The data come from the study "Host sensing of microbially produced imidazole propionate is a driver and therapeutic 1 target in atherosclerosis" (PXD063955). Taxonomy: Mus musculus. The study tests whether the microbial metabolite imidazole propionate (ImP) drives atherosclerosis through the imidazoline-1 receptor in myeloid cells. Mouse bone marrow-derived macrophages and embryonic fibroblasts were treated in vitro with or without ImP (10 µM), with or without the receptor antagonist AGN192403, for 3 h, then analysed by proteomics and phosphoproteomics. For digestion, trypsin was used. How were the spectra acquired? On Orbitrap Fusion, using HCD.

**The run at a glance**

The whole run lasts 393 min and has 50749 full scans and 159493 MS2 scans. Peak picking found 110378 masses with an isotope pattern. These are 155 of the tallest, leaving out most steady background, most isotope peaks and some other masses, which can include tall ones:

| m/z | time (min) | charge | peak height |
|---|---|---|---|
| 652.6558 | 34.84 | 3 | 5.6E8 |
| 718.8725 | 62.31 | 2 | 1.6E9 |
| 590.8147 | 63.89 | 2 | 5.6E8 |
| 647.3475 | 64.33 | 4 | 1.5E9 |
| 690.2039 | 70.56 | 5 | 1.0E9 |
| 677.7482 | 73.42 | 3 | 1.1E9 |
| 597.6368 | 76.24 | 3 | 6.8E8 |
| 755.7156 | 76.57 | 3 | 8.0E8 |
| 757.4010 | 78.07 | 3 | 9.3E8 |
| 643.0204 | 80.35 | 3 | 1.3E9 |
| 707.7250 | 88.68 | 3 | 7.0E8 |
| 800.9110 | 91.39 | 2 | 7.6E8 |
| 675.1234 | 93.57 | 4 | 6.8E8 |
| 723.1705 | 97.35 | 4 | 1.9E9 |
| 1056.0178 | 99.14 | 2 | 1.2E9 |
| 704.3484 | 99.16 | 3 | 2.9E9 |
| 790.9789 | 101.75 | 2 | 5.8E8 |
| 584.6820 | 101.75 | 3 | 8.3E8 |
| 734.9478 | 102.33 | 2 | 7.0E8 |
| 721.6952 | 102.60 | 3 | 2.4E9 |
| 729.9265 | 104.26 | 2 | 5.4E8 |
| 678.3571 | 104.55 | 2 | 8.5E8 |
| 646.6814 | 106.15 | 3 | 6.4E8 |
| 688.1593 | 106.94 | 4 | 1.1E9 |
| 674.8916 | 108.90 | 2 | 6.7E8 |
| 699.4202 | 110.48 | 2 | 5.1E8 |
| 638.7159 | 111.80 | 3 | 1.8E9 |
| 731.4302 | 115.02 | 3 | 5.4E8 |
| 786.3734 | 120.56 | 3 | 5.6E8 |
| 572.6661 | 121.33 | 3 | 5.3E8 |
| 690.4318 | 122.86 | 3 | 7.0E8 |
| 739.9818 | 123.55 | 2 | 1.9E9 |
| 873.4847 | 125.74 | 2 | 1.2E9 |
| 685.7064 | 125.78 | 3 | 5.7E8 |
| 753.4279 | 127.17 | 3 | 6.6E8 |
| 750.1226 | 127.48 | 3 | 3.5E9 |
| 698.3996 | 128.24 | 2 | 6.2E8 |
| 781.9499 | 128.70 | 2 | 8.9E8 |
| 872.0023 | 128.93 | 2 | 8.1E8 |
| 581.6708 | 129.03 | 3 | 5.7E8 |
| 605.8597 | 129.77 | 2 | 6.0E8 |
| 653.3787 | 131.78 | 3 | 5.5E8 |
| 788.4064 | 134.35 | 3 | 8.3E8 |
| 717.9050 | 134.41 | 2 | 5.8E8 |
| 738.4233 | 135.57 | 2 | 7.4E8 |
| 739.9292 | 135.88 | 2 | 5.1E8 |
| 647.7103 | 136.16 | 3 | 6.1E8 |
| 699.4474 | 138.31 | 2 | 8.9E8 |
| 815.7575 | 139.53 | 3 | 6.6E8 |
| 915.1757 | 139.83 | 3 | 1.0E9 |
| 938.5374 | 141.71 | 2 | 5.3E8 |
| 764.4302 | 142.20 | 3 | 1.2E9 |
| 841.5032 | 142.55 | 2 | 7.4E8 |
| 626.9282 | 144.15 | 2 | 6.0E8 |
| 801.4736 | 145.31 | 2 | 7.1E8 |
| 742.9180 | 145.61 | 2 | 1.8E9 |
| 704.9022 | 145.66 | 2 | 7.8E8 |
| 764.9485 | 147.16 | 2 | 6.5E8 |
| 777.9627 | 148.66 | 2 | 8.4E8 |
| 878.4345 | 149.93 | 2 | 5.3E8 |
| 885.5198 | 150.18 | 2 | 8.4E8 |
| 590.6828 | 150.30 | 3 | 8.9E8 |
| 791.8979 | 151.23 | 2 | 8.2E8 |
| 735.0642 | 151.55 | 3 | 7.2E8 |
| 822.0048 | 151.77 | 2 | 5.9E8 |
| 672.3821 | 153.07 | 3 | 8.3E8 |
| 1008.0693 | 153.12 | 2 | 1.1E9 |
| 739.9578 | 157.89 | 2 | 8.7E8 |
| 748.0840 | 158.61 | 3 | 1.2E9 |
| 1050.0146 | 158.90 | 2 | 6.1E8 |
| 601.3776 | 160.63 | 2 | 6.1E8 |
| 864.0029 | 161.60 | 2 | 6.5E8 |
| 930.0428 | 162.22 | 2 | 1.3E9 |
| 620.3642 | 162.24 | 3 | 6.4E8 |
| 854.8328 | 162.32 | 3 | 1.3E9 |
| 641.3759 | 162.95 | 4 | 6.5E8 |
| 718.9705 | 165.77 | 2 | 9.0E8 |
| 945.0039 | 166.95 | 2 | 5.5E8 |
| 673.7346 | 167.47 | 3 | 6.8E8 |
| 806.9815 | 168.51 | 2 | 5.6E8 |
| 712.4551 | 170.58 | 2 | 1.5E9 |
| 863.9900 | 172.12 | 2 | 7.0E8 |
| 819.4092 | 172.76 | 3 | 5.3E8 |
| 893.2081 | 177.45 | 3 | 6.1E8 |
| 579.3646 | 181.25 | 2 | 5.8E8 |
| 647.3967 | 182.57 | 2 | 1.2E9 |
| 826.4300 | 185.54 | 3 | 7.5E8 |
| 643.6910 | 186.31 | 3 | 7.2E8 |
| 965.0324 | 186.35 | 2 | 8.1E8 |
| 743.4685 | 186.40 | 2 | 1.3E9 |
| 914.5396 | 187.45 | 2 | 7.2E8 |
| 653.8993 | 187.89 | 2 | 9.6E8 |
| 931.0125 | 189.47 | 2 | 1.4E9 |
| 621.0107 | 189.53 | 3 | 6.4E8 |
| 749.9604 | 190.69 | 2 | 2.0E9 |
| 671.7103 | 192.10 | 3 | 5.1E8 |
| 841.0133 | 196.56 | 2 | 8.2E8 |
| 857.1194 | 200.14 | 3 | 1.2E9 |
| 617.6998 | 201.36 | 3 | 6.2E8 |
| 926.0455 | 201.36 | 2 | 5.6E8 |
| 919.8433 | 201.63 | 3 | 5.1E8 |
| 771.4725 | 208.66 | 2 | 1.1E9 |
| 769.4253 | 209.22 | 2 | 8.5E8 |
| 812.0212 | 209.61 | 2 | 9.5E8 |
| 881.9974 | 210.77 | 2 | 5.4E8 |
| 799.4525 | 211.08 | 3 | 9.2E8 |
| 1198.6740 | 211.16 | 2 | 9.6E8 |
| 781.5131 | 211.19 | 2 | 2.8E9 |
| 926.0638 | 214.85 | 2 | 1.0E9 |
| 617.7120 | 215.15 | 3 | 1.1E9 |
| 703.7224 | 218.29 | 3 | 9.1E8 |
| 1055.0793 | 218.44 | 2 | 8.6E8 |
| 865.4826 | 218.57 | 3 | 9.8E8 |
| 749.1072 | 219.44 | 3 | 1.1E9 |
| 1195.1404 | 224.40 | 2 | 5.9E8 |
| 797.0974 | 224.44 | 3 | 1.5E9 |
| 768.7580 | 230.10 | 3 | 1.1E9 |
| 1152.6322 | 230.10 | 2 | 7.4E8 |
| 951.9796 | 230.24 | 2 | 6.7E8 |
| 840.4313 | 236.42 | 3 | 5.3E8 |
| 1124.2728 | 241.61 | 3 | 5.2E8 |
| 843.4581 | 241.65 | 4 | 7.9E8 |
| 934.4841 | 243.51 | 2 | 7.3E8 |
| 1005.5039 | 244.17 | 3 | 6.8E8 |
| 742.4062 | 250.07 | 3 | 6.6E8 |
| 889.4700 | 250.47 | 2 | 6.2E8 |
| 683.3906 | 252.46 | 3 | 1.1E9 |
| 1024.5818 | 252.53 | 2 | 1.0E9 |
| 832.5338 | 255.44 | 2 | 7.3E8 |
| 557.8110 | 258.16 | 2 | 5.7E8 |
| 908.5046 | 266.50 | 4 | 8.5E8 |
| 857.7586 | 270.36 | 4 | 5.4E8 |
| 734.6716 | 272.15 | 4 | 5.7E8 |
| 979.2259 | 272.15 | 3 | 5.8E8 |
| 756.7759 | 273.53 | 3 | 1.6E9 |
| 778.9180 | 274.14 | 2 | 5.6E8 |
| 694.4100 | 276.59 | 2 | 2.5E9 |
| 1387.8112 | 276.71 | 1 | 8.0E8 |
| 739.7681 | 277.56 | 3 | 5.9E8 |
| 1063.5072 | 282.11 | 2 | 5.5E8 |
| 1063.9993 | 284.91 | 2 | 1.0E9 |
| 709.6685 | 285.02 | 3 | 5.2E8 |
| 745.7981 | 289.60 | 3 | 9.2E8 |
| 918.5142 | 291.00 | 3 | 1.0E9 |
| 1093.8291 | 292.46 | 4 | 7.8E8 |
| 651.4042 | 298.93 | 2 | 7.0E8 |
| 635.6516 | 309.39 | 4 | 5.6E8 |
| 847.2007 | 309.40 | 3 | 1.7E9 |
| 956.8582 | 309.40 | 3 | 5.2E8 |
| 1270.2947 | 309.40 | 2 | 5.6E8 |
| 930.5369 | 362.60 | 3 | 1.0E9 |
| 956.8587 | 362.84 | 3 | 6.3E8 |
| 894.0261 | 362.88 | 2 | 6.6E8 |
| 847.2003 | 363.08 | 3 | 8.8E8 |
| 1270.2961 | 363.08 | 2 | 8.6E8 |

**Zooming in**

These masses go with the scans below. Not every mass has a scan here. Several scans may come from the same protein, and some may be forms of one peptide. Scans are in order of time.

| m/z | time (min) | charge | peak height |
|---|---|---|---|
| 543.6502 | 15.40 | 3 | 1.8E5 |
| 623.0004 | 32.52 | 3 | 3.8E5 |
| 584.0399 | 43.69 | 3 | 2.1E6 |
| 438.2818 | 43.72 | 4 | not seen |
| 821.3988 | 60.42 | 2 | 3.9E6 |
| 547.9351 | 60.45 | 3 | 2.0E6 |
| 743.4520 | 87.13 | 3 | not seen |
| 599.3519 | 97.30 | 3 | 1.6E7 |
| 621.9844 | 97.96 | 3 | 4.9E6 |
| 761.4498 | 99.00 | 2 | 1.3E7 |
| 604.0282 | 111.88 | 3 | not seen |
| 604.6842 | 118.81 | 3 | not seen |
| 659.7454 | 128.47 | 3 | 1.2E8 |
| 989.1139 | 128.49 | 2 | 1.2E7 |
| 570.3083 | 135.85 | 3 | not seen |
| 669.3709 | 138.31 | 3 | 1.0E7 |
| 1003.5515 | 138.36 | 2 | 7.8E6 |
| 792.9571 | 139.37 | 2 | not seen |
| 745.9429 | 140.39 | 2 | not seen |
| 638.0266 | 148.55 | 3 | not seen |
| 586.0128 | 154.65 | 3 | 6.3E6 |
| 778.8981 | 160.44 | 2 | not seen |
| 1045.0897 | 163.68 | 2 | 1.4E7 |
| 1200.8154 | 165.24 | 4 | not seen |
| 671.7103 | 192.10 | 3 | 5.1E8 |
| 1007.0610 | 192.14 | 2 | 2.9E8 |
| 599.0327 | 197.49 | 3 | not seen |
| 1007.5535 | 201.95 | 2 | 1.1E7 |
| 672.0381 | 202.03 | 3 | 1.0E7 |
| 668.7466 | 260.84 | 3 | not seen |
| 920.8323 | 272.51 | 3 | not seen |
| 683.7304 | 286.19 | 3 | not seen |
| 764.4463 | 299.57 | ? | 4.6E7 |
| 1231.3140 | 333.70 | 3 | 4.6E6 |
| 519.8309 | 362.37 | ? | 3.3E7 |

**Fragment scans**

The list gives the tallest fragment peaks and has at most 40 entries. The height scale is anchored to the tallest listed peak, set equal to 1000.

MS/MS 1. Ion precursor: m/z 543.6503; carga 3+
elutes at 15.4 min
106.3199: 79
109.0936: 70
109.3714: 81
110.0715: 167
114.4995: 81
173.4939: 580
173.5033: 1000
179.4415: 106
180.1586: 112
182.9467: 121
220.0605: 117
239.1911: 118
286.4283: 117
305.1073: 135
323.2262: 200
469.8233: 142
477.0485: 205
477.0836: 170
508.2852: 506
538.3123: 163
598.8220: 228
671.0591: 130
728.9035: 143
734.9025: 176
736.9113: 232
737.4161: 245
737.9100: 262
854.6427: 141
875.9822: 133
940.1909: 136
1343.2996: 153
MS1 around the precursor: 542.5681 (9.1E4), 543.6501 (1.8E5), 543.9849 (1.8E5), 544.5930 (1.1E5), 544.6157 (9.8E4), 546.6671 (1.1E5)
Fragment assignments: nothing assigned
Ranking: no peptide assigned

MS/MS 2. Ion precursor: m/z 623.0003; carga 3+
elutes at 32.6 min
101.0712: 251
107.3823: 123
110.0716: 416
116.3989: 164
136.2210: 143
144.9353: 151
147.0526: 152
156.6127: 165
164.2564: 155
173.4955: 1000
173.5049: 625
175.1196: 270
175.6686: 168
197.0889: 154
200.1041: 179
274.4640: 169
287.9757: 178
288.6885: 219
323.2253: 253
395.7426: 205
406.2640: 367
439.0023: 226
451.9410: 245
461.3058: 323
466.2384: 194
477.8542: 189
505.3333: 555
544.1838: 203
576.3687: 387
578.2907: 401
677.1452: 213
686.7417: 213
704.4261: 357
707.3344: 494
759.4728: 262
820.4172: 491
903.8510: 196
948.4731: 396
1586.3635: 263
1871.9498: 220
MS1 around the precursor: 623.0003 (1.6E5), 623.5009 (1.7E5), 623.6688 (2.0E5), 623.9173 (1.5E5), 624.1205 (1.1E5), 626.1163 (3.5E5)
Fragment assignments: immonium Q at 101.0712, y1 at 175.1196, b1 at 406.2640, b2 at 505.3333, b3 at 576.3687, y5 at 578.2907, b4 at 704.4261, y6 at 707.3344, y7 at 820.4172, y8 at 948.4731
Ranking: {"[+304.2071]-TVAQSQQLETSSQR": "99%"}
From: Replication factor C subunit 3 (Rfc3, Q8R323)

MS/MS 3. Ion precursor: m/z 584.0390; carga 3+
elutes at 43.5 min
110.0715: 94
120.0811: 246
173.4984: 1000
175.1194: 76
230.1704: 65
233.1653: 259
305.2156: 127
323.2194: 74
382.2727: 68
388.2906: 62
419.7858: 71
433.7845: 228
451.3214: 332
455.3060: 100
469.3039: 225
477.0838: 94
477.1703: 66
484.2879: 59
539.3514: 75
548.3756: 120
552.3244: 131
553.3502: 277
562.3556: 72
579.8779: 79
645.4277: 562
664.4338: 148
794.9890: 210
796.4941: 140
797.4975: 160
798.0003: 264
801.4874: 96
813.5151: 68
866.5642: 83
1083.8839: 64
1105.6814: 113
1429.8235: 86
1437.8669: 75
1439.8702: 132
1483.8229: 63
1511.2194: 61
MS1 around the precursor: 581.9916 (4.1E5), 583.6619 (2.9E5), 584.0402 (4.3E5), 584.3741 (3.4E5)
Fragment assignments: intact tag at 305.2156, y3^2 at 323.2194, b2^2 at 433.7845, y1 at 451.3214, b3^2 at 469.3039, y2 at 548.3756, b5^2 at 553.3502, y3 at 645.4277, y5-17 at 796.4941, y5 at 813.5151, b2 at 866.5642, b5 at 1105.6814
Ranking: {"[+304.2071]-K[+304.2071]EAPAPPK[+304.2071]": "99%"}
From: Large ribosomal subunit protein uL23 (Rpl23a, P62751)

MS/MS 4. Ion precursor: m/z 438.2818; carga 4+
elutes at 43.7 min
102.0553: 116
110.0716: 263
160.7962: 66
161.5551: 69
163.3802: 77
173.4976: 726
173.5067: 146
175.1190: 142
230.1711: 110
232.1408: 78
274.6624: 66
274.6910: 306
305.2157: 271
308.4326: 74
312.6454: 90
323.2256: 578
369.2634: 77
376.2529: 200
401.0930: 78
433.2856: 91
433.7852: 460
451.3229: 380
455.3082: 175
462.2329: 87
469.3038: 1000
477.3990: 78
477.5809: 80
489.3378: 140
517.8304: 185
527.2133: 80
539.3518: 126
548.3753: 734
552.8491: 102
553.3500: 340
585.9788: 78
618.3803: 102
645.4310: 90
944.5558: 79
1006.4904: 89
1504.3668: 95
Same neutral mass as scan 3, in a different charge state and at about the same time. Shared peaks include scan 3's b2^2, b3^2, b5^2, y1, y2 and y3.
Fragment assignments: immonium E at 102.0553, y2^2 at 274.6910, intact tag at 305.2157, b1^2 at 369.2634, b2^2 at 433.7852, y1 at 451.3229, b3^2 at 469.3038, b4^2 at 517.8304, y2 at 548.3753, b5^2 at 553.3500, y3 at 645.4310
Ranking: {"[+304.2071]-K[+304.2071]EAPAPPK[+304.2071]": "99%"}
From: Large ribosomal subunit protein uL23 (Rpl23a, P62751)

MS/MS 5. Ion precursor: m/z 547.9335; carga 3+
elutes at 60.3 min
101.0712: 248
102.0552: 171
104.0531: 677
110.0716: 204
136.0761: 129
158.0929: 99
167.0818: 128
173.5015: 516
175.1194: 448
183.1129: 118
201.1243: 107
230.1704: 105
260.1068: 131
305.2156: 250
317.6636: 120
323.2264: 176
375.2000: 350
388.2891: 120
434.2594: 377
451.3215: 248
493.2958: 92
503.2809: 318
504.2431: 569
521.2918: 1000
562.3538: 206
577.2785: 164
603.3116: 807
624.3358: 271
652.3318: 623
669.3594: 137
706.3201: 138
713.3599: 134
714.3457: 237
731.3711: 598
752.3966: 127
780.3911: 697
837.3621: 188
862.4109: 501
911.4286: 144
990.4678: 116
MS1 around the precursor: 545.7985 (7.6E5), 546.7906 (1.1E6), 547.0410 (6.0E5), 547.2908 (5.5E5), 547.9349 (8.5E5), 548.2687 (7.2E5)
Fragment assignments: immonium Q at 101.0712, immonium E at 102.0552, immonium M at 104.0531, y1-17 at 158.0929, y1 at 175.1194, int. MQ at 260.1068, intact tag at 305.2156, y3 at 375.2000, b1 at 434.2594, a2 at 493.2958, b2-18 at 503.2809, y4 at 504.2431, b2 at 521.2918, y5 at 603.3116, a3 at 624.3358, b3 at 652.3318, y6-18 at 713.3599, y6-17 at 714.3457, y6 at 731.3711, a4 at 752.3966, b4 at 780.3911, y7 at 862.4109, b5 at 911.4286, y8 at 990.4678
Ranking: {"[+304.2071]-ESMQMQVEAER": "99%"}
From: Stomatin-like protein 2, mitochondrial (Stoml2, Q99JB2)

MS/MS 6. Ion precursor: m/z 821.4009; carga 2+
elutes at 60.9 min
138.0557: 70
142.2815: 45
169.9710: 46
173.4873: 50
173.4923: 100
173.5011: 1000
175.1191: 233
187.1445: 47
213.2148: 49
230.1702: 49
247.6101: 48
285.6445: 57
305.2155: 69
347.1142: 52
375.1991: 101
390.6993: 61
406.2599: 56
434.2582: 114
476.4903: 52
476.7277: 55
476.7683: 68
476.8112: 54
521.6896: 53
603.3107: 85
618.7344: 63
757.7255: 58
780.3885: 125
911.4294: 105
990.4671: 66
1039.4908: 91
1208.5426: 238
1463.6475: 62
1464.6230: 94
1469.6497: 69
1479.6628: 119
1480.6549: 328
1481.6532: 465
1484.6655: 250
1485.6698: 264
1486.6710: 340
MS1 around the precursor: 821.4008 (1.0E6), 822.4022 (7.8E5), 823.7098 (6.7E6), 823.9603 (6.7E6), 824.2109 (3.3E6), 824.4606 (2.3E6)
The same neutral mass as scan 5, in a different charge state. Shared peaks include that scan's b1, b4, b5, y1, y3, y5 and y8.
Fragment assignments: y1 at 175.1191, intact tag at 305.2155, y3 at 375.1991, a1 at 406.2599, b1 at 434.2582, y5 at 603.3107, b4 at 780.3885, b5 at 911.4294, y8 at 990.4671, b6 at 1039.4908, y10 at 1208.5426
Ranking: {"[+304.2071]-ESMQMQVEAER": "99%"}
From: Stomatin-like protein 2, mitochondrial (Stoml2, Q99JB2)

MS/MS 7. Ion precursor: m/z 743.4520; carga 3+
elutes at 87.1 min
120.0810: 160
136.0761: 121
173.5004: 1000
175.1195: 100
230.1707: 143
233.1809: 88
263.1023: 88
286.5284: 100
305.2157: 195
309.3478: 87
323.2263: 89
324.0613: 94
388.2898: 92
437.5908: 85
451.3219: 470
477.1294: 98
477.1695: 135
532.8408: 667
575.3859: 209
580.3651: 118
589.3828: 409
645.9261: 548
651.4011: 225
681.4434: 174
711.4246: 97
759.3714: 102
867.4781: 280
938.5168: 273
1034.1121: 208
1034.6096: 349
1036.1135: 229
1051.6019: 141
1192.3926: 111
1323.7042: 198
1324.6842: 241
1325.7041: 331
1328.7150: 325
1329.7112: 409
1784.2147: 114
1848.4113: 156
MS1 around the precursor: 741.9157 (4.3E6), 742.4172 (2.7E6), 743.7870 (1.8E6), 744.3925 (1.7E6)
Fragment assignments: intact tag at 305.2157, y1 at 451.3219, b4^2 at 532.8408, y2 at 580.3651, b5^2 at 589.3828, b6^2 at 645.9261, y3 at 651.4011, b7^2 at 681.4434, y5 at 867.4781, y6 at 938.5168, y7 at 1051.6019
Ranking: {"[+304.2071]-K[+304.2071]QAQILASEAEK[+304.2071]": "99%"}
From: Stomatin-like protein 2, mitochondrial (Stoml2, Q99JB2)

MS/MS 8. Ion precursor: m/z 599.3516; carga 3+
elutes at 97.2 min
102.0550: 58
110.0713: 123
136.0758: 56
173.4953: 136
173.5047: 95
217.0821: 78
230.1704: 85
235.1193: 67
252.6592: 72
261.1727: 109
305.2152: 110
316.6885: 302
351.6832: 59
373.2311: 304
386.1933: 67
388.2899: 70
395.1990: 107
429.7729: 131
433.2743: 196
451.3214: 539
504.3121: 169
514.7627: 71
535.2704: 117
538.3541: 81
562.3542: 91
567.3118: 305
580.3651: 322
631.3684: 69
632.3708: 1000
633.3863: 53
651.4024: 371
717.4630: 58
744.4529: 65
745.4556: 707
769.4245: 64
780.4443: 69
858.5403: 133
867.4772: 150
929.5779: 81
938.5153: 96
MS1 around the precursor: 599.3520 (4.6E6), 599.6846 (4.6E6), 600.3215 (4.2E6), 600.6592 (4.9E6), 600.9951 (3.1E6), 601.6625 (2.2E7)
Against scan 7, the neutral mass is about 432.30 Da lighter. Shared peaks include that scan's y1, y2, y3, y5 and y6.
Fragment assignments: immonium E at 102.0550, int. SE at 217.0821, intact tag at 305.2152, b1 at 433.2743, y1 at 451.3214, b2 at 504.3121, y2-18 at 562.3542, y2 at 580.3651, b3 at 632.3708, y3-18 at 633.3863, y3 at 651.4024, a4 at 717.4630, b4 at 745.4556, y4 at 780.4443, b5 at 858.5403, y5 at 867.4772, b6 at 929.5779, y6 at 938.5153
Ranking: {"[+304.2071]-QAQILASEAEK[+304.2071]": "99%"}
From: Stomatin-like protein 2, mitochondrial (Stoml2, Q99JB2)

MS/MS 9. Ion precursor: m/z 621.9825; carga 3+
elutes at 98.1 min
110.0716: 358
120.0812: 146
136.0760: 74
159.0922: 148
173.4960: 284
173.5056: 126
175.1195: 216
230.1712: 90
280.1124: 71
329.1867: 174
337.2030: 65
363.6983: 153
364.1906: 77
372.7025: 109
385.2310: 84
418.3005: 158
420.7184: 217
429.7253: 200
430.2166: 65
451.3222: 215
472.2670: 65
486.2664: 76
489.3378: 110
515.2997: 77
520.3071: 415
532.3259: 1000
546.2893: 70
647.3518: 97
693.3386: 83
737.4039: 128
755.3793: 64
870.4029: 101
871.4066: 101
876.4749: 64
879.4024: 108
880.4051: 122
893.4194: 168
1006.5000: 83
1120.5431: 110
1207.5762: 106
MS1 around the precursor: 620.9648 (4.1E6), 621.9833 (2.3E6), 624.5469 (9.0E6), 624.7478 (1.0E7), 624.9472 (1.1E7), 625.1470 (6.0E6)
Fragment assignments: immonium H at 110.0716, immonium F at 120.0812, y1 at 175.1195, b3^2 at 329.1867, b4-18^2 at 363.6983, b4-17^2 at 364.1906, b4^2 at 372.7025, b5-18^2 at 420.7184, b5^2 at 429.7253, b6^2 at 486.2664, y4-17 at 515.2997, b2 at 520.3071, y4 at 532.3259, y5 at 647.3518, y7 at 893.4194, y8 at 1006.5000, y9 at 1120.5431, y10 at 1207.5762
Ranking: {"[+304.2071]-TNHSNIMDDPFIR": "99%"}
From: COP9 signalosome complex subunit 2 (Cops2, P61202)

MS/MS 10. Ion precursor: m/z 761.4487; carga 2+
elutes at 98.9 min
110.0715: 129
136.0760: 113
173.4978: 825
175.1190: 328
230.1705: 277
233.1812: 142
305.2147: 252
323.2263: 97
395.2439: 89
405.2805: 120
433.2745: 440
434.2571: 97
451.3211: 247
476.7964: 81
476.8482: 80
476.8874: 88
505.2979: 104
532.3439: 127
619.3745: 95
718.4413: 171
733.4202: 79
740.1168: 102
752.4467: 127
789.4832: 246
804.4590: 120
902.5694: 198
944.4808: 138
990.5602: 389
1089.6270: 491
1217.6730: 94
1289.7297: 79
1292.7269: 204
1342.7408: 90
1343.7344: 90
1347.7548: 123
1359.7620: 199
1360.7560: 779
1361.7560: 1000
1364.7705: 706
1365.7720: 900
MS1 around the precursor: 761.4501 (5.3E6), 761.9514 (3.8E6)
Fragment assignments: y1 at 175.1190, intact tag at 305.2147, a1 at 405.2805, b1 at 433.2745, b2 at 532.3439, b3 at 619.3745, b4 at 718.4413, y7 at 733.4202, prec-18^2 at 752.4467, b5 at 789.4832, y8 at 804.4590, b6 at 902.5694, y10 at 990.5602, y11 at 1089.6270, b10-17 at 1217.6730
Ranking: {"[+304.2071]-QVSVALSSGTIR": "99%"}
From: NudC domain-containing protein 3 (Nudcd3, Q8R1N4)

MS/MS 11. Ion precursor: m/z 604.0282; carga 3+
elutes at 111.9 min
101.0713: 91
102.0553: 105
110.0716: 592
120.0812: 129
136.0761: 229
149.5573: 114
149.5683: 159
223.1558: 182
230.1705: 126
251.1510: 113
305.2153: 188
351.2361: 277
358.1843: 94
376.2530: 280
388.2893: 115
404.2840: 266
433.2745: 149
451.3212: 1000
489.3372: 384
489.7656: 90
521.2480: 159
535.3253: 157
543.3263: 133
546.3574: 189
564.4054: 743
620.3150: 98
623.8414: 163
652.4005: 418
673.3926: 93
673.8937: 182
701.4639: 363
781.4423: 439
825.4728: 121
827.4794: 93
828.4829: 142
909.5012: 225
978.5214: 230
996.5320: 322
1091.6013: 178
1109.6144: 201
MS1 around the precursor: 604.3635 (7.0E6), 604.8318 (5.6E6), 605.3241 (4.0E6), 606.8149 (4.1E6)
Fragment assignments: immonium Q at 101.0713, immonium E at 102.0553, immonium H at 110.0716, immonium Y at 136.0761, int. LH-28 at 223.1558, int. LH at 251.1510, intact tag at 305.2153, y3^2 at 351.2361, b1 at 376.2530, y1 at 451.3212, b2 at 489.3372, y2 at 564.4054, b8^2 at 623.8414, b3 at 652.4005, y3 at 701.4639, b4 at 781.4423, b5 at 909.5012, b6-18 at 978.5214, b6 at 996.5320, b7-18 at 1091.6013, b7 at 1109.6144
Ranking: {"[+304.2071]-ALYEQSLHIK[+304.2071]": "99%"}
From: COP9 signalosome complex subunit 2 (Cops2, P61202)

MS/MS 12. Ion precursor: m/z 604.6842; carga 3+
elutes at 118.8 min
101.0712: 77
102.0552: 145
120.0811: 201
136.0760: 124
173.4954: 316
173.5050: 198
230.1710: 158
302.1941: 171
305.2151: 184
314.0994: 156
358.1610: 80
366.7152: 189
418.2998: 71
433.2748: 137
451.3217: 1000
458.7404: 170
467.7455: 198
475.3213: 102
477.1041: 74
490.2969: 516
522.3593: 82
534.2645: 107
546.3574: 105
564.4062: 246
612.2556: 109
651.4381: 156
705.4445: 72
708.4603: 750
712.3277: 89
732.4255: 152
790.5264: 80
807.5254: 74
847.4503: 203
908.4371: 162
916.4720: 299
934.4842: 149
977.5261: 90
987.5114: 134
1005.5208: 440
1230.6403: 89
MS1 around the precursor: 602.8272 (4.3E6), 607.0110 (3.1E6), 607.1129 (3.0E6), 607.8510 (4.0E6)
Fragment assignments: immonium Q at 101.0712, immonium E at 102.0552, intact tag at 305.2151, int. LED at 358.1610, y1 at 451.3217, b2 at 490.2969, y2 at 564.4062, y3 at 651.4381, y4 at 708.4603, b4 at 732.4255, y5 at 807.5254, b5 at 847.4503, b6-18 at 916.4720, b6 at 934.4842, a7 at 977.5261, b7-18 at 987.5114, b7 at 1005.5208, b10-18 at 1230.6403
Ranking: {"[+304.2071]-GQLEDSAVGSLK[+304.2071]": "99%"}
From: Sorting nexin-16 (Snx16, Q8C080)

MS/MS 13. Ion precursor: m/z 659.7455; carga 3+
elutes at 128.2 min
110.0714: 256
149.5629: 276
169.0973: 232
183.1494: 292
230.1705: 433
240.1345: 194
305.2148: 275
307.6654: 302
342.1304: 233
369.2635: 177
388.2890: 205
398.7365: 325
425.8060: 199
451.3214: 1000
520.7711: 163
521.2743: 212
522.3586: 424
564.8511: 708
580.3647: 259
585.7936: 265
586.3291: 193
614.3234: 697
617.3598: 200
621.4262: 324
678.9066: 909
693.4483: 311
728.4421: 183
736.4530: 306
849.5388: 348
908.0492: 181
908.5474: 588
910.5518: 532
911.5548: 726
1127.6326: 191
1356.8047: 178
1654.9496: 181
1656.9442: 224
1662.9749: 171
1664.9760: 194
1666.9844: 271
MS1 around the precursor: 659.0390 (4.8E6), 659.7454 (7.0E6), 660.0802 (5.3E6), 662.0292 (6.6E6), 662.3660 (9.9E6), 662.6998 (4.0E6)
Fragment assignments: intact tag at 305.2148, b1^2 at 369.2635, b2^2 at 425.8060, y1 at 451.3214, y2 at 522.3586, b4^2 at 564.8511, y3 at 621.4262, b6^2 at 678.9066, b7^2 at 728.4421, y4 at 736.4530, y5 at 849.5388, y7 at 1127.6326, b6 at 1356.8047
Ranking: {"[+304.2071]-K[+304.2071]LYDIDVAK[+304.2071]": "99%"}
From: Large ribosomal subunit protein uL23 (Rpl23a, P62751)

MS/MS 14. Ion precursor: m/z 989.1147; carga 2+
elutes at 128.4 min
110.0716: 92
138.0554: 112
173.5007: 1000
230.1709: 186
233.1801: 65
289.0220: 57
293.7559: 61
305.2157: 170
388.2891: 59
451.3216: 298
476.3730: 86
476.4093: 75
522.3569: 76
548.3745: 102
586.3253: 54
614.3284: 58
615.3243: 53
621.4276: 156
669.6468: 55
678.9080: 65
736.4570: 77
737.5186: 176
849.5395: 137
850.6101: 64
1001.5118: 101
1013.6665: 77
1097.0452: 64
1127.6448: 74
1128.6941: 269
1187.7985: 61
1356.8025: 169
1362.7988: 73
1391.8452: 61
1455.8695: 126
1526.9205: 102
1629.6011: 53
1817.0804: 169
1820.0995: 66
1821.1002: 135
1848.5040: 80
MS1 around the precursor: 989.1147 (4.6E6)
The same neutral mass as scan 13, at another charge and at about the same time. The peaks in common include that scan's b6, b6^2, y1, y2, y3, y4, y5 and y7.
Fragment assignments: intact tag at 305.2157, y1 at 451.3216, y2 at 522.3569, y3 at 621.4276, b6^2 at 678.9080, y4 at 736.4570, b1 at 737.5186, y5 at 849.5395, b2 at 850.6101, b3 at 1013.6665, y7 at 1127.6448, b4 at 1128.6941, b6 at 1356.8025, b7 at 1455.8695, b8 at 1526.9205
Ranking: {"[+304.2071]-K[+304.2071]LYDIDVAK[+304.2071]": "99%"}
From: Large ribosomal subunit protein uL23 (Rpl23a, P62751)

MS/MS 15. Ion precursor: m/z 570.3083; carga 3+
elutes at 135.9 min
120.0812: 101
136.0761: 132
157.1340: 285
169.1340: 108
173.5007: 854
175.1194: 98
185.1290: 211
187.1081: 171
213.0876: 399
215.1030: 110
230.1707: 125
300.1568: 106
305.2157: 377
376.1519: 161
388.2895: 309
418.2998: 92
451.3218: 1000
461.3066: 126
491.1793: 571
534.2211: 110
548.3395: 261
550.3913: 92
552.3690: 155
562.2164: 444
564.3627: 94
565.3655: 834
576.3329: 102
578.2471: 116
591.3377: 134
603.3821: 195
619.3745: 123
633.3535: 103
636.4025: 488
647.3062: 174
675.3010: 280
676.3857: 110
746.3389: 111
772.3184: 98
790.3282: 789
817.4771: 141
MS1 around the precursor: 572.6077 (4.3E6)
Fragment assignments: immonium Y at 136.0761, a2 at 157.1340, b2 at 185.1290, int. DAL at 300.1568, intact tag at 305.2157, int. PDY at 376.1519, y1 at 451.3218, int. PDYD at 491.1793, y2-17 at 548.3395, int. PDYDA at 562.2164, y2 at 565.3655, y3-17 at 619.3745, y3 at 636.4025, a6 at 647.3062, b6 at 675.3010, b7 at 746.3389
Ranking: {"LAPDYDALDVANK[+304.2071]": "99%"}
From: Large ribosomal subunit protein uL23 (Rpl23a, P62751)

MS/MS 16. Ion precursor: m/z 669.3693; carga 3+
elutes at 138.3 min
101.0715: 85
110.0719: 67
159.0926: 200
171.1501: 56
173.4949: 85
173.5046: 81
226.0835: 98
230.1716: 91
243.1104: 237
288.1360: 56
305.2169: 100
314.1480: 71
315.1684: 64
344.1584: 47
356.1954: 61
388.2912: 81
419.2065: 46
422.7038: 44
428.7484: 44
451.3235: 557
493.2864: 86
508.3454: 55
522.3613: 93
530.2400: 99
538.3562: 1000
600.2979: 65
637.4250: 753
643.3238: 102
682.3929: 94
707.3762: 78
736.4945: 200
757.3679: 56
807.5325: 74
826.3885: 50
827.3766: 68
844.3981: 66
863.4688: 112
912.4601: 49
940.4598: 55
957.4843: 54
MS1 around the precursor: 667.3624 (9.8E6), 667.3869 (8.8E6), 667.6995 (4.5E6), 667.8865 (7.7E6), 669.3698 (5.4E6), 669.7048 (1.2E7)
Fragment assignments: immonium Q at 101.0715, immonium W at 159.0926, int. NQ at 243.1104, b2 at 288.1360, intact tag at 305.2169, int. NQA at 314.1480, int. LNS at 315.1684, int. TNQ at 344.1584, int. NQL at 356.1954, y1 at 451.3235, b4 at 530.2400, y2 at 538.3562, y3 at 637.4250, b5 at 643.3238, y4 at 736.4945, b6 at 757.3679, y5 at 807.5325, b7-18 at 826.3885, b7-17 at 827.3766, b7 at 844.3981, b8-17 at 940.4598, b8 at 957.4843
Ranking: {"WTNQLNSLNQAVVSK[+304.2071]": "99%"}
From: COP9 signalosome complex subunit 2 (Cops2, P61202)

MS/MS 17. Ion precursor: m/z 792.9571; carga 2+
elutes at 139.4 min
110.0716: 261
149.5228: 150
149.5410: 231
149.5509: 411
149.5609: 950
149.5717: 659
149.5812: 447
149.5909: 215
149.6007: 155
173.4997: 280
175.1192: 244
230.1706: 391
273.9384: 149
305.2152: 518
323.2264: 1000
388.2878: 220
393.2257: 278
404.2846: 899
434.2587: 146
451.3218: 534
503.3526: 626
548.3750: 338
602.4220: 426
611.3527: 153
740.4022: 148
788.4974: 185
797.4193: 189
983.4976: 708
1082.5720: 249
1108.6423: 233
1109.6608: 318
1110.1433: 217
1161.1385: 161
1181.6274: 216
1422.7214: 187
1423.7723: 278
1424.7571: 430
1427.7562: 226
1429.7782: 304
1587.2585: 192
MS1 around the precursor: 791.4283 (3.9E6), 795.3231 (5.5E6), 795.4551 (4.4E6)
Fragment assignments: intact tag at 305.2152, b1 at 404.2846, y1 at 451.3218, b2 at 503.3526, b3 at 602.4220, y2 at 611.3527, y3 at 740.4022, b4 at 788.4974, y4 at 797.4193, y5 at 983.4976, y6 at 1082.5720, y7 at 1181.6274
Ranking: {"[+304.2071]-VVVWGEC[+57.0215]K[+304.2071]": "99%"}
From: Elongator complex protein 2 (Elp2, Q91WG4)

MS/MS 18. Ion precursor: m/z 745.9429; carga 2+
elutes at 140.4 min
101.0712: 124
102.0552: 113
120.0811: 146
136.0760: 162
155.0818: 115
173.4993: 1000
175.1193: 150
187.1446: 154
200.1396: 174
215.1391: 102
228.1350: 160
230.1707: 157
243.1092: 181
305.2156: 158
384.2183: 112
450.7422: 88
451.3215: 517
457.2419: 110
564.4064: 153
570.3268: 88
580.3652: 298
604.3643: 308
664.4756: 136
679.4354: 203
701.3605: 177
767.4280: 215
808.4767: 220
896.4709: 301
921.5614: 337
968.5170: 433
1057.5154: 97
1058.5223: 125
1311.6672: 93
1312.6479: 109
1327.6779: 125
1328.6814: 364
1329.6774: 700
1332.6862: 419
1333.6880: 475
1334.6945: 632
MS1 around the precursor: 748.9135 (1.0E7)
Fragment assignments: immonium Q at 101.0712, immonium E at 102.0552, a2 at 187.1446, b2 at 215.1391, intact tag at 305.2156, y1 at 451.3215, b4 at 457.2419, b5 at 570.3268, y2 at 580.3652, y3 at 679.4354, y4 at 808.4767, y5 at 921.5614
Ranking: {"TLQNILEVEK[+304.2071]": "99%"}
From: Glycolipid transfer protein (Gltp, Q9JL62)

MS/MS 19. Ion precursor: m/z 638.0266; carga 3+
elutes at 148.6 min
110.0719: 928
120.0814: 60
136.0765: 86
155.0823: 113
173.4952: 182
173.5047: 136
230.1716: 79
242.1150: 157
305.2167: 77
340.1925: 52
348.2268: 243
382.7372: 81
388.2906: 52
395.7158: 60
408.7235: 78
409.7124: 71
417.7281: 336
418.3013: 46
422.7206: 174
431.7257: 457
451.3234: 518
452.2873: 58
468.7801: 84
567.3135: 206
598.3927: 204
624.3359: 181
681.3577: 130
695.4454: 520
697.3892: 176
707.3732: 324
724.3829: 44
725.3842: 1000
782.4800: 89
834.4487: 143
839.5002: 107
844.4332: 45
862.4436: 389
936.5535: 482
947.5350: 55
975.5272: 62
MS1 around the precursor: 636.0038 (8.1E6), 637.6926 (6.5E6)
Fragment assignments: nothing assigned
Ranking: no confident match

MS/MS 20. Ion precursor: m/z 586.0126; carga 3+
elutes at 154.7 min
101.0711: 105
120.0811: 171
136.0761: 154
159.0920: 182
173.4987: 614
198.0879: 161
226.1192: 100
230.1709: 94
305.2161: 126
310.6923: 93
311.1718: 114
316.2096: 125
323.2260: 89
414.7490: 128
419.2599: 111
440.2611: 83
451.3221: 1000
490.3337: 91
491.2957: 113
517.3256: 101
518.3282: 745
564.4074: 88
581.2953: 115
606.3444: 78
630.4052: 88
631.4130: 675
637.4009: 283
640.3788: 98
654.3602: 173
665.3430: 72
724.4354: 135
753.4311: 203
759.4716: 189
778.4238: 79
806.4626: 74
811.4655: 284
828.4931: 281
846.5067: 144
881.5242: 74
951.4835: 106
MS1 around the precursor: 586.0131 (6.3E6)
Fragment assignments: immonium Q at 101.0711, immonium W at 159.0920, intact tag at 305.2161, y2-17^2 at 310.6923, b2 at 419.2599, y1 at 451.3221, a3 at 490.3337, b3 at 518.3282, b4 at 631.4130, y2 at 637.4009, y3 at 724.4354, b5 at 759.4716, y4 at 811.4655, b6-18 at 828.4931, b6 at 846.5067
Ranking: {"[+304.2071]-GGVIQSVSSWK[+304.2071]": "99%"}
From: Arkadia (RNF111) N-terminal like PKA signaling regulator 2N (Ark2n, Q0VAW6)

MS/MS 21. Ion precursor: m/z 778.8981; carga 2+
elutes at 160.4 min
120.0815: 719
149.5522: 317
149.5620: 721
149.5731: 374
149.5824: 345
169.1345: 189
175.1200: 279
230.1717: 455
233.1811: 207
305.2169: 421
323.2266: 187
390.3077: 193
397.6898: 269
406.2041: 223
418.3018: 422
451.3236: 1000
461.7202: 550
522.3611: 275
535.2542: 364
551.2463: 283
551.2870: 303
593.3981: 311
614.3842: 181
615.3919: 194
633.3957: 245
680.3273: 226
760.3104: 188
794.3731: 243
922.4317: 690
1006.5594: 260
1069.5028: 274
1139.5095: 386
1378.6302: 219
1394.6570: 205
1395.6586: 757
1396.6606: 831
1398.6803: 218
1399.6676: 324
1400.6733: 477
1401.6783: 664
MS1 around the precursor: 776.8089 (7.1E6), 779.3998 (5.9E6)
Fragment assignments: immonium F at 120.0815, y1 at 175.1200, intact tag at 305.2169, a1 at 390.3077, b1 at 418.3018, y4 at 551.2463, b3 at 633.3957, y6-17 at 760.3104, b6 at 1006.5594, y9 at 1139.5095
Ranking: {"[+304.2071]-LTNFPEMMNR": "90%"}
From: COP9 signalosome complex subunit 2 (Cops2, P61202)

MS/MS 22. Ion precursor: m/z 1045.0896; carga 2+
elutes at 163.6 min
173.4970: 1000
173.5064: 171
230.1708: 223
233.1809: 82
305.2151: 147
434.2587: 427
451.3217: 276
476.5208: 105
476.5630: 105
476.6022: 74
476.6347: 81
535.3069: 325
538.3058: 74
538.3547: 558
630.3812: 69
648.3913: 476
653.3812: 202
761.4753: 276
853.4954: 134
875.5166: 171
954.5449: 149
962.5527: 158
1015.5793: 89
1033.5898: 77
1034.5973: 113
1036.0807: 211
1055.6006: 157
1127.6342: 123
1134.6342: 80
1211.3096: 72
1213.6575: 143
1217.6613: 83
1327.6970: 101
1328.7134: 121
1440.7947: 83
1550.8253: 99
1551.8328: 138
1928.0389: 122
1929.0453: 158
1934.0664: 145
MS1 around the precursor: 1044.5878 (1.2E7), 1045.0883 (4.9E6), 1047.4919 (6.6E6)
Fragment assignments: intact tag at 305.2151, b1 at 434.2587, y1 at 451.3217, b2 at 535.3069, b3-18 at 630.3812, b3 at 648.3913, b4 at 761.4753, b5 at 875.5166, prec-18^2 at 1036.0807, y9 at 1328.7134
Ranking: {"[+304.2071]-ETIINTDLEYAAK[+304.2071]": "80%"}
From: RNA-dependent EIF-2 alpha kinase (Q62166), if the peptide is right

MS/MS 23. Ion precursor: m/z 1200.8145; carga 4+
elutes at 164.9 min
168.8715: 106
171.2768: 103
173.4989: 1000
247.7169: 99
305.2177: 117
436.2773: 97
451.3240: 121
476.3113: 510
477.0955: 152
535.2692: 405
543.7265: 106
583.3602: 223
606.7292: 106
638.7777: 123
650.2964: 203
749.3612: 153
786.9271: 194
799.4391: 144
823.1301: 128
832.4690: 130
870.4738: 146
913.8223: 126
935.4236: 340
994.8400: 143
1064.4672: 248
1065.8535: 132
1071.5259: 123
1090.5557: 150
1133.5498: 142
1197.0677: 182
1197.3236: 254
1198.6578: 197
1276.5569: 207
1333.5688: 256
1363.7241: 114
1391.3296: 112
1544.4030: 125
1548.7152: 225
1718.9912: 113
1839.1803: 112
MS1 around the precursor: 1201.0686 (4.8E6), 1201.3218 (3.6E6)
Fragment assignments: intact tag at 305.2177, b3^2 at 476.3113, y4 at 535.2692, b5^2 at 583.3602, y11^2 at 638.7777, y5 at 650.2964, y6 at 749.3612, b8^2 at 786.9271, b14^3 at 870.4738, y8 at 935.4236, b17^3 at 994.8400, y9 at 1064.4672, y11 at 1276.5569, y12 at 1333.5688
Ranking: {"[+304.2071]-K[+304.2071]VDVDEYDENK[+304.2071]FVDEEDGGDGQAGPDEGEVDSC[+57.0215]LR": "90%"}
From: Actin-related protein 2/3 complex subunit 5 (Arpc5, Q9CPW4)

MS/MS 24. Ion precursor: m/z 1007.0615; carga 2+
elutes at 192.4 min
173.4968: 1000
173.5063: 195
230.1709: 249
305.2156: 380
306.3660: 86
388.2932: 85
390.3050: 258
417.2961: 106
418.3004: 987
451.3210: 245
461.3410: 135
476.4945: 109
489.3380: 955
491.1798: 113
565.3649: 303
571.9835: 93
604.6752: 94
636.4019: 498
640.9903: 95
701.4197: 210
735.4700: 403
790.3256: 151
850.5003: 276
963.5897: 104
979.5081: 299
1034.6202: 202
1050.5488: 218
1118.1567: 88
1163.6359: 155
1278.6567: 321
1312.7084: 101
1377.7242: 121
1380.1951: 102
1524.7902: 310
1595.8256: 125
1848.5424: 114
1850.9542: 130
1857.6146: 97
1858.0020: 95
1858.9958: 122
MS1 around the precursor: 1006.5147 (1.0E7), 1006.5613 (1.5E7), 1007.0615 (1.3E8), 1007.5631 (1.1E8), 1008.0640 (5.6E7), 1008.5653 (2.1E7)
Relative to scan 15, this peptide measures about 304.21 Da heavier. The peaks in common include that scan's y1, y2 and y3. Shifted by that mass: scan 15's b2 to 489.3380, b6 to 979.5081, b7 to 1050.5488.
Fragment assignments: intact tag at 305.2156, a1 at 390.3050, b1 at 418.3004, y1 at 451.3210, a2 at 461.3410, b2 at 489.3380, int. PDYD at 491.1798, y2 at 565.3649, y3 at 636.4019, b4 at 701.4197, y4 at 735.4700, y5 at 850.5003, y6 at 963.5897, b6 at 979.5081, y7 at 1034.6202, b7 at 1050.5488, b8 at 1163.6359, b9 at 1278.6567, y9 at 1312.7084, b10 at 1377.7242, y11 at 1524.7902, y12 at 1595.8256
Ranking: {"[+304.2071]-LAPDYDALDVANK[+304.2071]": "99%"}
From: Large ribosomal subunit protein uL23 (Rpl23a, P62751)

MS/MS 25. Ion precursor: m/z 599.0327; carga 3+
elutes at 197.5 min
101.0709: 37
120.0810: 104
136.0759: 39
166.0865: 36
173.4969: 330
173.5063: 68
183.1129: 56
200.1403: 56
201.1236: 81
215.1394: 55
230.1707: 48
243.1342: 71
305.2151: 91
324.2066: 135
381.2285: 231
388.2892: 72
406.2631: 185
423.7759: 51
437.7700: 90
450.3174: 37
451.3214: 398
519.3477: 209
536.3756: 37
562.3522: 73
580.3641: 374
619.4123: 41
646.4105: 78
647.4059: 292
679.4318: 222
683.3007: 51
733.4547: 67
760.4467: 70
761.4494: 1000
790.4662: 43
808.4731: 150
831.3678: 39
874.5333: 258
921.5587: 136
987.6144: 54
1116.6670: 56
Compared with scan 18, the neutral mass is about 304.21 Da heavier. The peaks in common include scan 18's y1, y2, y3, y4 and y5. Moved by the same mass: scan 18's b2 to 519.3477, b4 to 761.4494, b5 to 874.5333.
Fragment assignments: immonium Q at 101.0709, int. LE-28 at 215.1394, int. LE at 243.1342, intact tag at 305.2151, b1 at 406.2631, y1 at 451.3214, b2 at 519.3477, y2-18 at 562.3522, y2 at 580.3641, a3 at 619.4123, b3 at 647.4059, y3 at 679.4318, a4 at 733.4547, b4 at 761.4494, y4-18 at 790.4662, y4 at 808.4731, b5 at 874.5333, y5 at 921.5587, b6 at 987.6144, b7 at 1116.6670
Ranking: {"[+304.2071]-TLQNILEVEK[+304.2071]": "99%"}
From: Glycolipid transfer protein (Gltp, Q9JL62)

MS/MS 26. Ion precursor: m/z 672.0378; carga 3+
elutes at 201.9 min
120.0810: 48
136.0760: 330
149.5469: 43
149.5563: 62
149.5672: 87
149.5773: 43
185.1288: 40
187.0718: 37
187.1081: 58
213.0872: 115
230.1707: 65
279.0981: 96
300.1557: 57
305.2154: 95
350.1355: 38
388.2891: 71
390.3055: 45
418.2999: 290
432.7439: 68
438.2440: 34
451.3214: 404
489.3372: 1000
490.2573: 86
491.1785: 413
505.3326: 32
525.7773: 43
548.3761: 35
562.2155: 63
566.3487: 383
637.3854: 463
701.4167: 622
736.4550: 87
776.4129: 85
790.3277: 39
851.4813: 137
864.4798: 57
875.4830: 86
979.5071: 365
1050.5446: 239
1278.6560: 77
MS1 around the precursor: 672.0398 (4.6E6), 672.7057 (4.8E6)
Against scan 24, this peptide measures about 0.98 Da heavier. Shared peaks include scan 24's b1, b2, b4, b6, b7, b9 and y1. Shifted by that mass: that scan's y2 to 566.3487, y3 to 637.3854, y4 to 736.4550, y5 to 851.4813.
Fragment assignments: immonium Y at 136.0760, int. AL at 185.1288, int. DA at 187.0718, int. PD at 213.0872, int. DY at 279.0981, int. DAL at 300.1557, intact tag at 305.2154, int. YDA at 350.1355, a1 at 390.3055, b1 at 418.2999, y1 at 451.3214, b2 at 489.3372, int. PDYD at 491.1785, int. PDYDA at 562.2155, y2 at 566.3487, y3 at 637.3854, b4 at 701.4167, y4 at 736.4550, y5 at 851.4813, b5 at 864.4798, b6 at 979.5071, b7 at 1050.5446, b9 at 1278.6560
Ranking: {"[+304.2071]-LAPDYDALDVAN[+0.9840]K[+304.2071]": "99%"}
From: Large ribosomal subunit protein uL23 (Rpl23a, P62751)

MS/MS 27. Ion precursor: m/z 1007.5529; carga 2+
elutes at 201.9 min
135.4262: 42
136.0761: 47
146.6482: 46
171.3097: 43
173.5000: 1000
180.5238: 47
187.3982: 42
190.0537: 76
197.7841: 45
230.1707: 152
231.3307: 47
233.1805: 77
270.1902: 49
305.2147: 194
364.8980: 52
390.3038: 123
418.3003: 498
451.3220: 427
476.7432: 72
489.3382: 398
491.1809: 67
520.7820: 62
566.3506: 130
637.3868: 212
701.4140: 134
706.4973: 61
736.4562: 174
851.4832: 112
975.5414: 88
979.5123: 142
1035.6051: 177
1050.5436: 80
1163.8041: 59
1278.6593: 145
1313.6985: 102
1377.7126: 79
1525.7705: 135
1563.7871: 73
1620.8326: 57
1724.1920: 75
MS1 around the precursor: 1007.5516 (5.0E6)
The same neutral mass as scan 26, at another charge and at about the same time. Shared peaks include that scan's b6, b7, b9, y1, y2, y3, y4 and y5.
Fragment assignments: immonium Y at 136.0761, intact tag at 305.2147, a1 at 390.3038, b1 at 418.3003, y1 at 451.3220, b2 at 489.3382, int. PDYD at 491.1809, y2 at 566.3506, y3 at 637.3868, b4 at 701.4140, y4 at 736.4562, y5 at 851.4832, b6 at 979.5123, y7 at 1035.6051, b7 at 1050.5436, b9 at 1278.6593, y9 at 1313.6985, y11 at 1525.7705, b12 at 1563.7871
Ranking: {"[+304.2071]-LAPDYDALDVAN[+0.9840]K[+304.2071]": "99%"}
From: Large ribosomal subunit protein uL23 (Rpl23a, P62751)

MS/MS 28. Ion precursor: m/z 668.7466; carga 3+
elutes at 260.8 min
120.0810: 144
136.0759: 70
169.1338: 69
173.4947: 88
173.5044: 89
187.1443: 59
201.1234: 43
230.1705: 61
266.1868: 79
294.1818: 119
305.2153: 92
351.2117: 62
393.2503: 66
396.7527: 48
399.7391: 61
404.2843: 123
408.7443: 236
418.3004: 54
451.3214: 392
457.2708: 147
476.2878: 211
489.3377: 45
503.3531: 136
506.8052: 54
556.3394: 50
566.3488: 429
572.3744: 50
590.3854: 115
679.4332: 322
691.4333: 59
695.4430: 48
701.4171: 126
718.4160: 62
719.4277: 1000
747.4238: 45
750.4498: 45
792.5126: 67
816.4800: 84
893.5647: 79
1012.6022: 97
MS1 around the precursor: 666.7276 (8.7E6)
Fragment assignments: int. VT at 201.1234, int. PPV at 294.1818, intact tag at 305.2153, int. PPVV at 393.2503, b1 at 404.2843, y1 at 451.3214, b2 at 503.3531, y2 at 566.3488, b3-18 at 572.3744, b3 at 590.3854, y3 at 679.4332, a4 at 691.4333, b4-18 at 701.4171, b4 at 719.4277, y4 at 792.5126, b5 at 816.4800, y5 at 893.5647, b7 at 1012.6022
Ranking: {"[+304.2071]-VVSEPPVVTLLDK[+304.2071]": "99%"}
From: Volume-regulated anion channel subunit LRRC8E (Lrrc8e, Q66JT1)

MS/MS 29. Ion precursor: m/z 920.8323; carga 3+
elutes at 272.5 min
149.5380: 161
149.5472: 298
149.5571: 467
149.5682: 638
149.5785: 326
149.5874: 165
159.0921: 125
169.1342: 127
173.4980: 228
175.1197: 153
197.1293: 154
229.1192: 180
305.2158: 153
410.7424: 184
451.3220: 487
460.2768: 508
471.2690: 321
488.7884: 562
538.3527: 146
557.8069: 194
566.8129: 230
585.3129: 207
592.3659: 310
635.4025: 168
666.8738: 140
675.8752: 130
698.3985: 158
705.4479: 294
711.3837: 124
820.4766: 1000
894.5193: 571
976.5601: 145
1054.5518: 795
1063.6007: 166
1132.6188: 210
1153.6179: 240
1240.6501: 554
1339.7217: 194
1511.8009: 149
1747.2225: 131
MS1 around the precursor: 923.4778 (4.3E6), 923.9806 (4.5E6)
Fragment assignments: int. PV-28 at 169.1342, y1 at 175.1197, int. PV at 197.1293, int. LD at 229.1192, intact tag at 305.2158, y4 at 471.2690, y5 at 585.3129, b3 at 592.3659, y6 at 698.3985, b4 at 705.4479, b5 at 820.4766, y8 at 894.5193, b7 at 976.5601, y9 at 1054.5518, b8 at 1063.6007, b9-18 at 1132.6188, y10 at 1153.6179, y11 at 1240.6501, y12 at 1339.7217, y14 at 1511.8009
Ranking: {"[+304.2071]-SSILDVGSSVTAVSVC[+57.0215]PVLNPAQR": "99%"}
From: Elongator complex protein 2 (Elp2, Q91WG4)

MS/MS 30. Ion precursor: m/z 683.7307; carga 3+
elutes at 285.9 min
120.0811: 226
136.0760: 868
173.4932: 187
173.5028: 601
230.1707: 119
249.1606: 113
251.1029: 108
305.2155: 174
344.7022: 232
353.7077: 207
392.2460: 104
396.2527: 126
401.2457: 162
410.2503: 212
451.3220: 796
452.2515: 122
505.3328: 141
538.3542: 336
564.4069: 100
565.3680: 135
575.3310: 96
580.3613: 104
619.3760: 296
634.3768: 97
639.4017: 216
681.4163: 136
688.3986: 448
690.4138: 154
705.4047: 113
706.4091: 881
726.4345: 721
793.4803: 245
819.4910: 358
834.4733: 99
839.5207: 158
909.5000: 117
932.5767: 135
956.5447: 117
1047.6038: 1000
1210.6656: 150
Fragment assignments: immonium Y at 136.0760, intact tag at 305.2155, b1 at 392.2460, y1 at 451.3220, b2 at 505.3328, y2 at 538.3542, b3 at 619.3760, y3 at 639.4017, b4-18 at 688.3986, b4 at 706.4091, y4 at 726.4345, b5 at 819.4910, y5 at 839.5207, b6 at 932.5767, b7 at 1047.6038, b8 at 1210.6656
Ranking: {"[+304.2071]-SINSILDYISTSK[+304.2071]": "99%"}
From: COP9 signalosome complex subunit 2 (Cops2, P61202)

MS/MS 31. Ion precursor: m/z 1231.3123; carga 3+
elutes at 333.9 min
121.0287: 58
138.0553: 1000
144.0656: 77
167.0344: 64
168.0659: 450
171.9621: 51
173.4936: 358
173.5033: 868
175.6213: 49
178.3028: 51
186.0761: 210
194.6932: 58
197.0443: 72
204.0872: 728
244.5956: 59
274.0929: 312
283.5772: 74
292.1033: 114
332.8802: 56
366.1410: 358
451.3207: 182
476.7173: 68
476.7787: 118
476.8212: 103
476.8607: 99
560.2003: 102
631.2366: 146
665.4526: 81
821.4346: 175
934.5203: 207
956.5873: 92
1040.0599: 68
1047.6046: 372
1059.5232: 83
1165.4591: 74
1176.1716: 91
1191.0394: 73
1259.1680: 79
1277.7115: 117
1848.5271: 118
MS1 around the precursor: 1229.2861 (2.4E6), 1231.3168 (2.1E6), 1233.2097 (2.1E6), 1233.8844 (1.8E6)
Fragment assignments: y1 at 451.3207, y3 at 665.4526, b5 at 821.4346, b6 at 934.5203, b7 at 1047.6046
Ranking: {"[+304.2071]-DSNTVLLPSNPSDVTSMVAQAM[+15.9949]GVYGALTK[+304.2071] as its M+1 isotope": "40%", "[+304.2071]-DSNTVLLPSNPSDVTSM[+15.9949]VAQAMGVYGALTK[+304.2071] as its M+1 isotope": "15%"}
From: Stomatin-like protein 2, mitochondrial (Stoml2, Q99JB2), if the peptide is right

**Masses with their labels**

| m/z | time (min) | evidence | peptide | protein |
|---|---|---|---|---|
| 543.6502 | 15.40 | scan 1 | unlabelled | - |
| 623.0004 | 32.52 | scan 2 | [+304.2071]-TVAQSQQLETSSQR | Rfc3 |
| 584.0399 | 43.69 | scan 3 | [+304.2071]-K[+304.2071]EAPAPPK[+304.2071] | Rpl23a |
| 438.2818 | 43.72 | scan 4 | [+304.2071]-K[+304.2071]EAPAPPK[+304.2071] | Rpl23a |
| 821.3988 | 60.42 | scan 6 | [+304.2071]-ESMQMQVEAER | Stoml2 |
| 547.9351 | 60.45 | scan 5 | [+304.2071]-ESMQMQVEAER | Stoml2 |
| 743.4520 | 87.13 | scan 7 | [+304.2071]-K[+304.2071]QAQILASEAEK[+304.2071] | Stoml2 |
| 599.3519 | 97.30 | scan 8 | [+304.2071]-QAQILASEAEK[+304.2071] | Stoml2 |
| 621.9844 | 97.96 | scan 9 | [+304.2071]-TNHSNIMDDPFIR | Cops2 |
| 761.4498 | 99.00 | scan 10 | [+304.2071]-QVSVALSSGTIR | Nudcd3 |
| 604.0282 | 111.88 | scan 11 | [+304.2071]-ALYEQSLHIK[+304.2071] | Cops2 |
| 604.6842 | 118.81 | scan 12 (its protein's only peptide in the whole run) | [+304.2071]-GQLEDSAVGSLK[+304.2071] | Snx16 (rests on one peptide) |
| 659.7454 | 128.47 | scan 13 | [+304.2071]-K[+304.2071]LYDIDVAK[+304.2071] | Rpl23a |
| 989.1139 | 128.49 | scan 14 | [+304.2071]-K[+304.2071]LYDIDVAK[+304.2071] | Rpl23a |
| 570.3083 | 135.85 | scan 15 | LAPDYDALDVANK[+304.2071] | Rpl23a |
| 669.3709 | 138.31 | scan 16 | WTNQLNSLNQAVVSK[+304.2071] | Cops2 |
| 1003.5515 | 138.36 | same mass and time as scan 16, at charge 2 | WTNQLNSLNQAVVSK[+304.2071] | Cops2 |
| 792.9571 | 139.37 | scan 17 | [+304.2071]-VVVWGEC[+57.0215]K[+304.2071] | Elp2 |
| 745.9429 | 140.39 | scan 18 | TLQNILEVEK[+304.2071] | Gltp |
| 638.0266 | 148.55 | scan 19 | unlabelled | - |
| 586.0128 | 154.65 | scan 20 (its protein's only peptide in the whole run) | [+304.2071]-GGVIQSVSSWK[+304.2071] | Ark2n (rests on one peptide) |
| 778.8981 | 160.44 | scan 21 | [+304.2071]-LTNFPEMMNR | Cops2 |
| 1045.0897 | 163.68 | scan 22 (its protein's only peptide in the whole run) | [+304.2071]-ETIINTDLEYAAK[+304.2071] (uncertain) | RNA-dependent EIF-2 alpha kinase (Q62166), if the peptide is right (rests on one peptide) |
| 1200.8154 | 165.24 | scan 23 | [+304.2071]-K[+304.2071]VDVDEYDENK[+304.2071]FVDEEDGGDGQAGPDEGEVDSC[+57.0215]LR | Arpc5 |
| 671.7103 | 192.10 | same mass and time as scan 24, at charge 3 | [+304.2071]-LAPDYDALDVANK[+304.2071] | Rpl23a |
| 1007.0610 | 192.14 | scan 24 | [+304.2071]-LAPDYDALDVANK[+304.2071] | Rpl23a |
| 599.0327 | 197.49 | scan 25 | [+304.2071]-TLQNILEVEK[+304.2071] | Gltp |
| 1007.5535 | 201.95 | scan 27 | [+304.2071]-LAPDYDALDVAN[+0.9840]K[+304.2071] | Rpl23a |
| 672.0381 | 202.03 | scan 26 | [+304.2071]-LAPDYDALDVAN[+0.9840]K[+304.2071] | Rpl23a |
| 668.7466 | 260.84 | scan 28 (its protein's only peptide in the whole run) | [+304.2071]-VVSEPPVVTLLDK[+304.2071] | Lrrc8e (rests on one peptide) |
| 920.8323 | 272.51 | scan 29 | [+304.2071]-SSILDVGSSVTAVSVC[+57.0215]PVLNPAQR | Elp2 |
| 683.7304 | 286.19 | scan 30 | [+304.2071]-SINSILDYISTSK[+304.2071] | Cops2 |
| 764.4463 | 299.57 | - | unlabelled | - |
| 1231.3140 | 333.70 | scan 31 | [+304.2071]-DSNTVLLPSNPSDVTSMVAQAM[+15.9949]GVYGALTK[+304.2071] as its M+1 isotope (only a guess) | Stoml2, if the peptide is right |
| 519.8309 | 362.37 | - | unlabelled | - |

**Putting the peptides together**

- Scans 3, 4, 13, 14, 15, 24, 26 and 27: 3 peptides of Large ribosomal subunit protein uL23 (Rpl23a, P62751). These scans cover residues 7-14, 115-123 and 140-152 of its 156 residues.
- Scans 5, 6, 7 and 8: 3 peptides of Stomatin-like protein 2, mitochondrial (Stoml2, Q99JB2). These scans cover residues 188-198 and 222-233 of its 353 residues. Scan 31 may belong here too.
- Scans 9, 11, 16, 21 and 30: 5 peptides of COP9 signalosome complex subunit 2 (Cops2, P61202). These scans cover residues 82-91, 111-123, 216-225, 332-344 and 427-441 of its 443 residues.
- Scans 17 and 29: 2 peptides of Elongator complex protein 2 (Elp2, Q91WG4). These scans cover residues 693-700 and 714-737 of its 831 residues.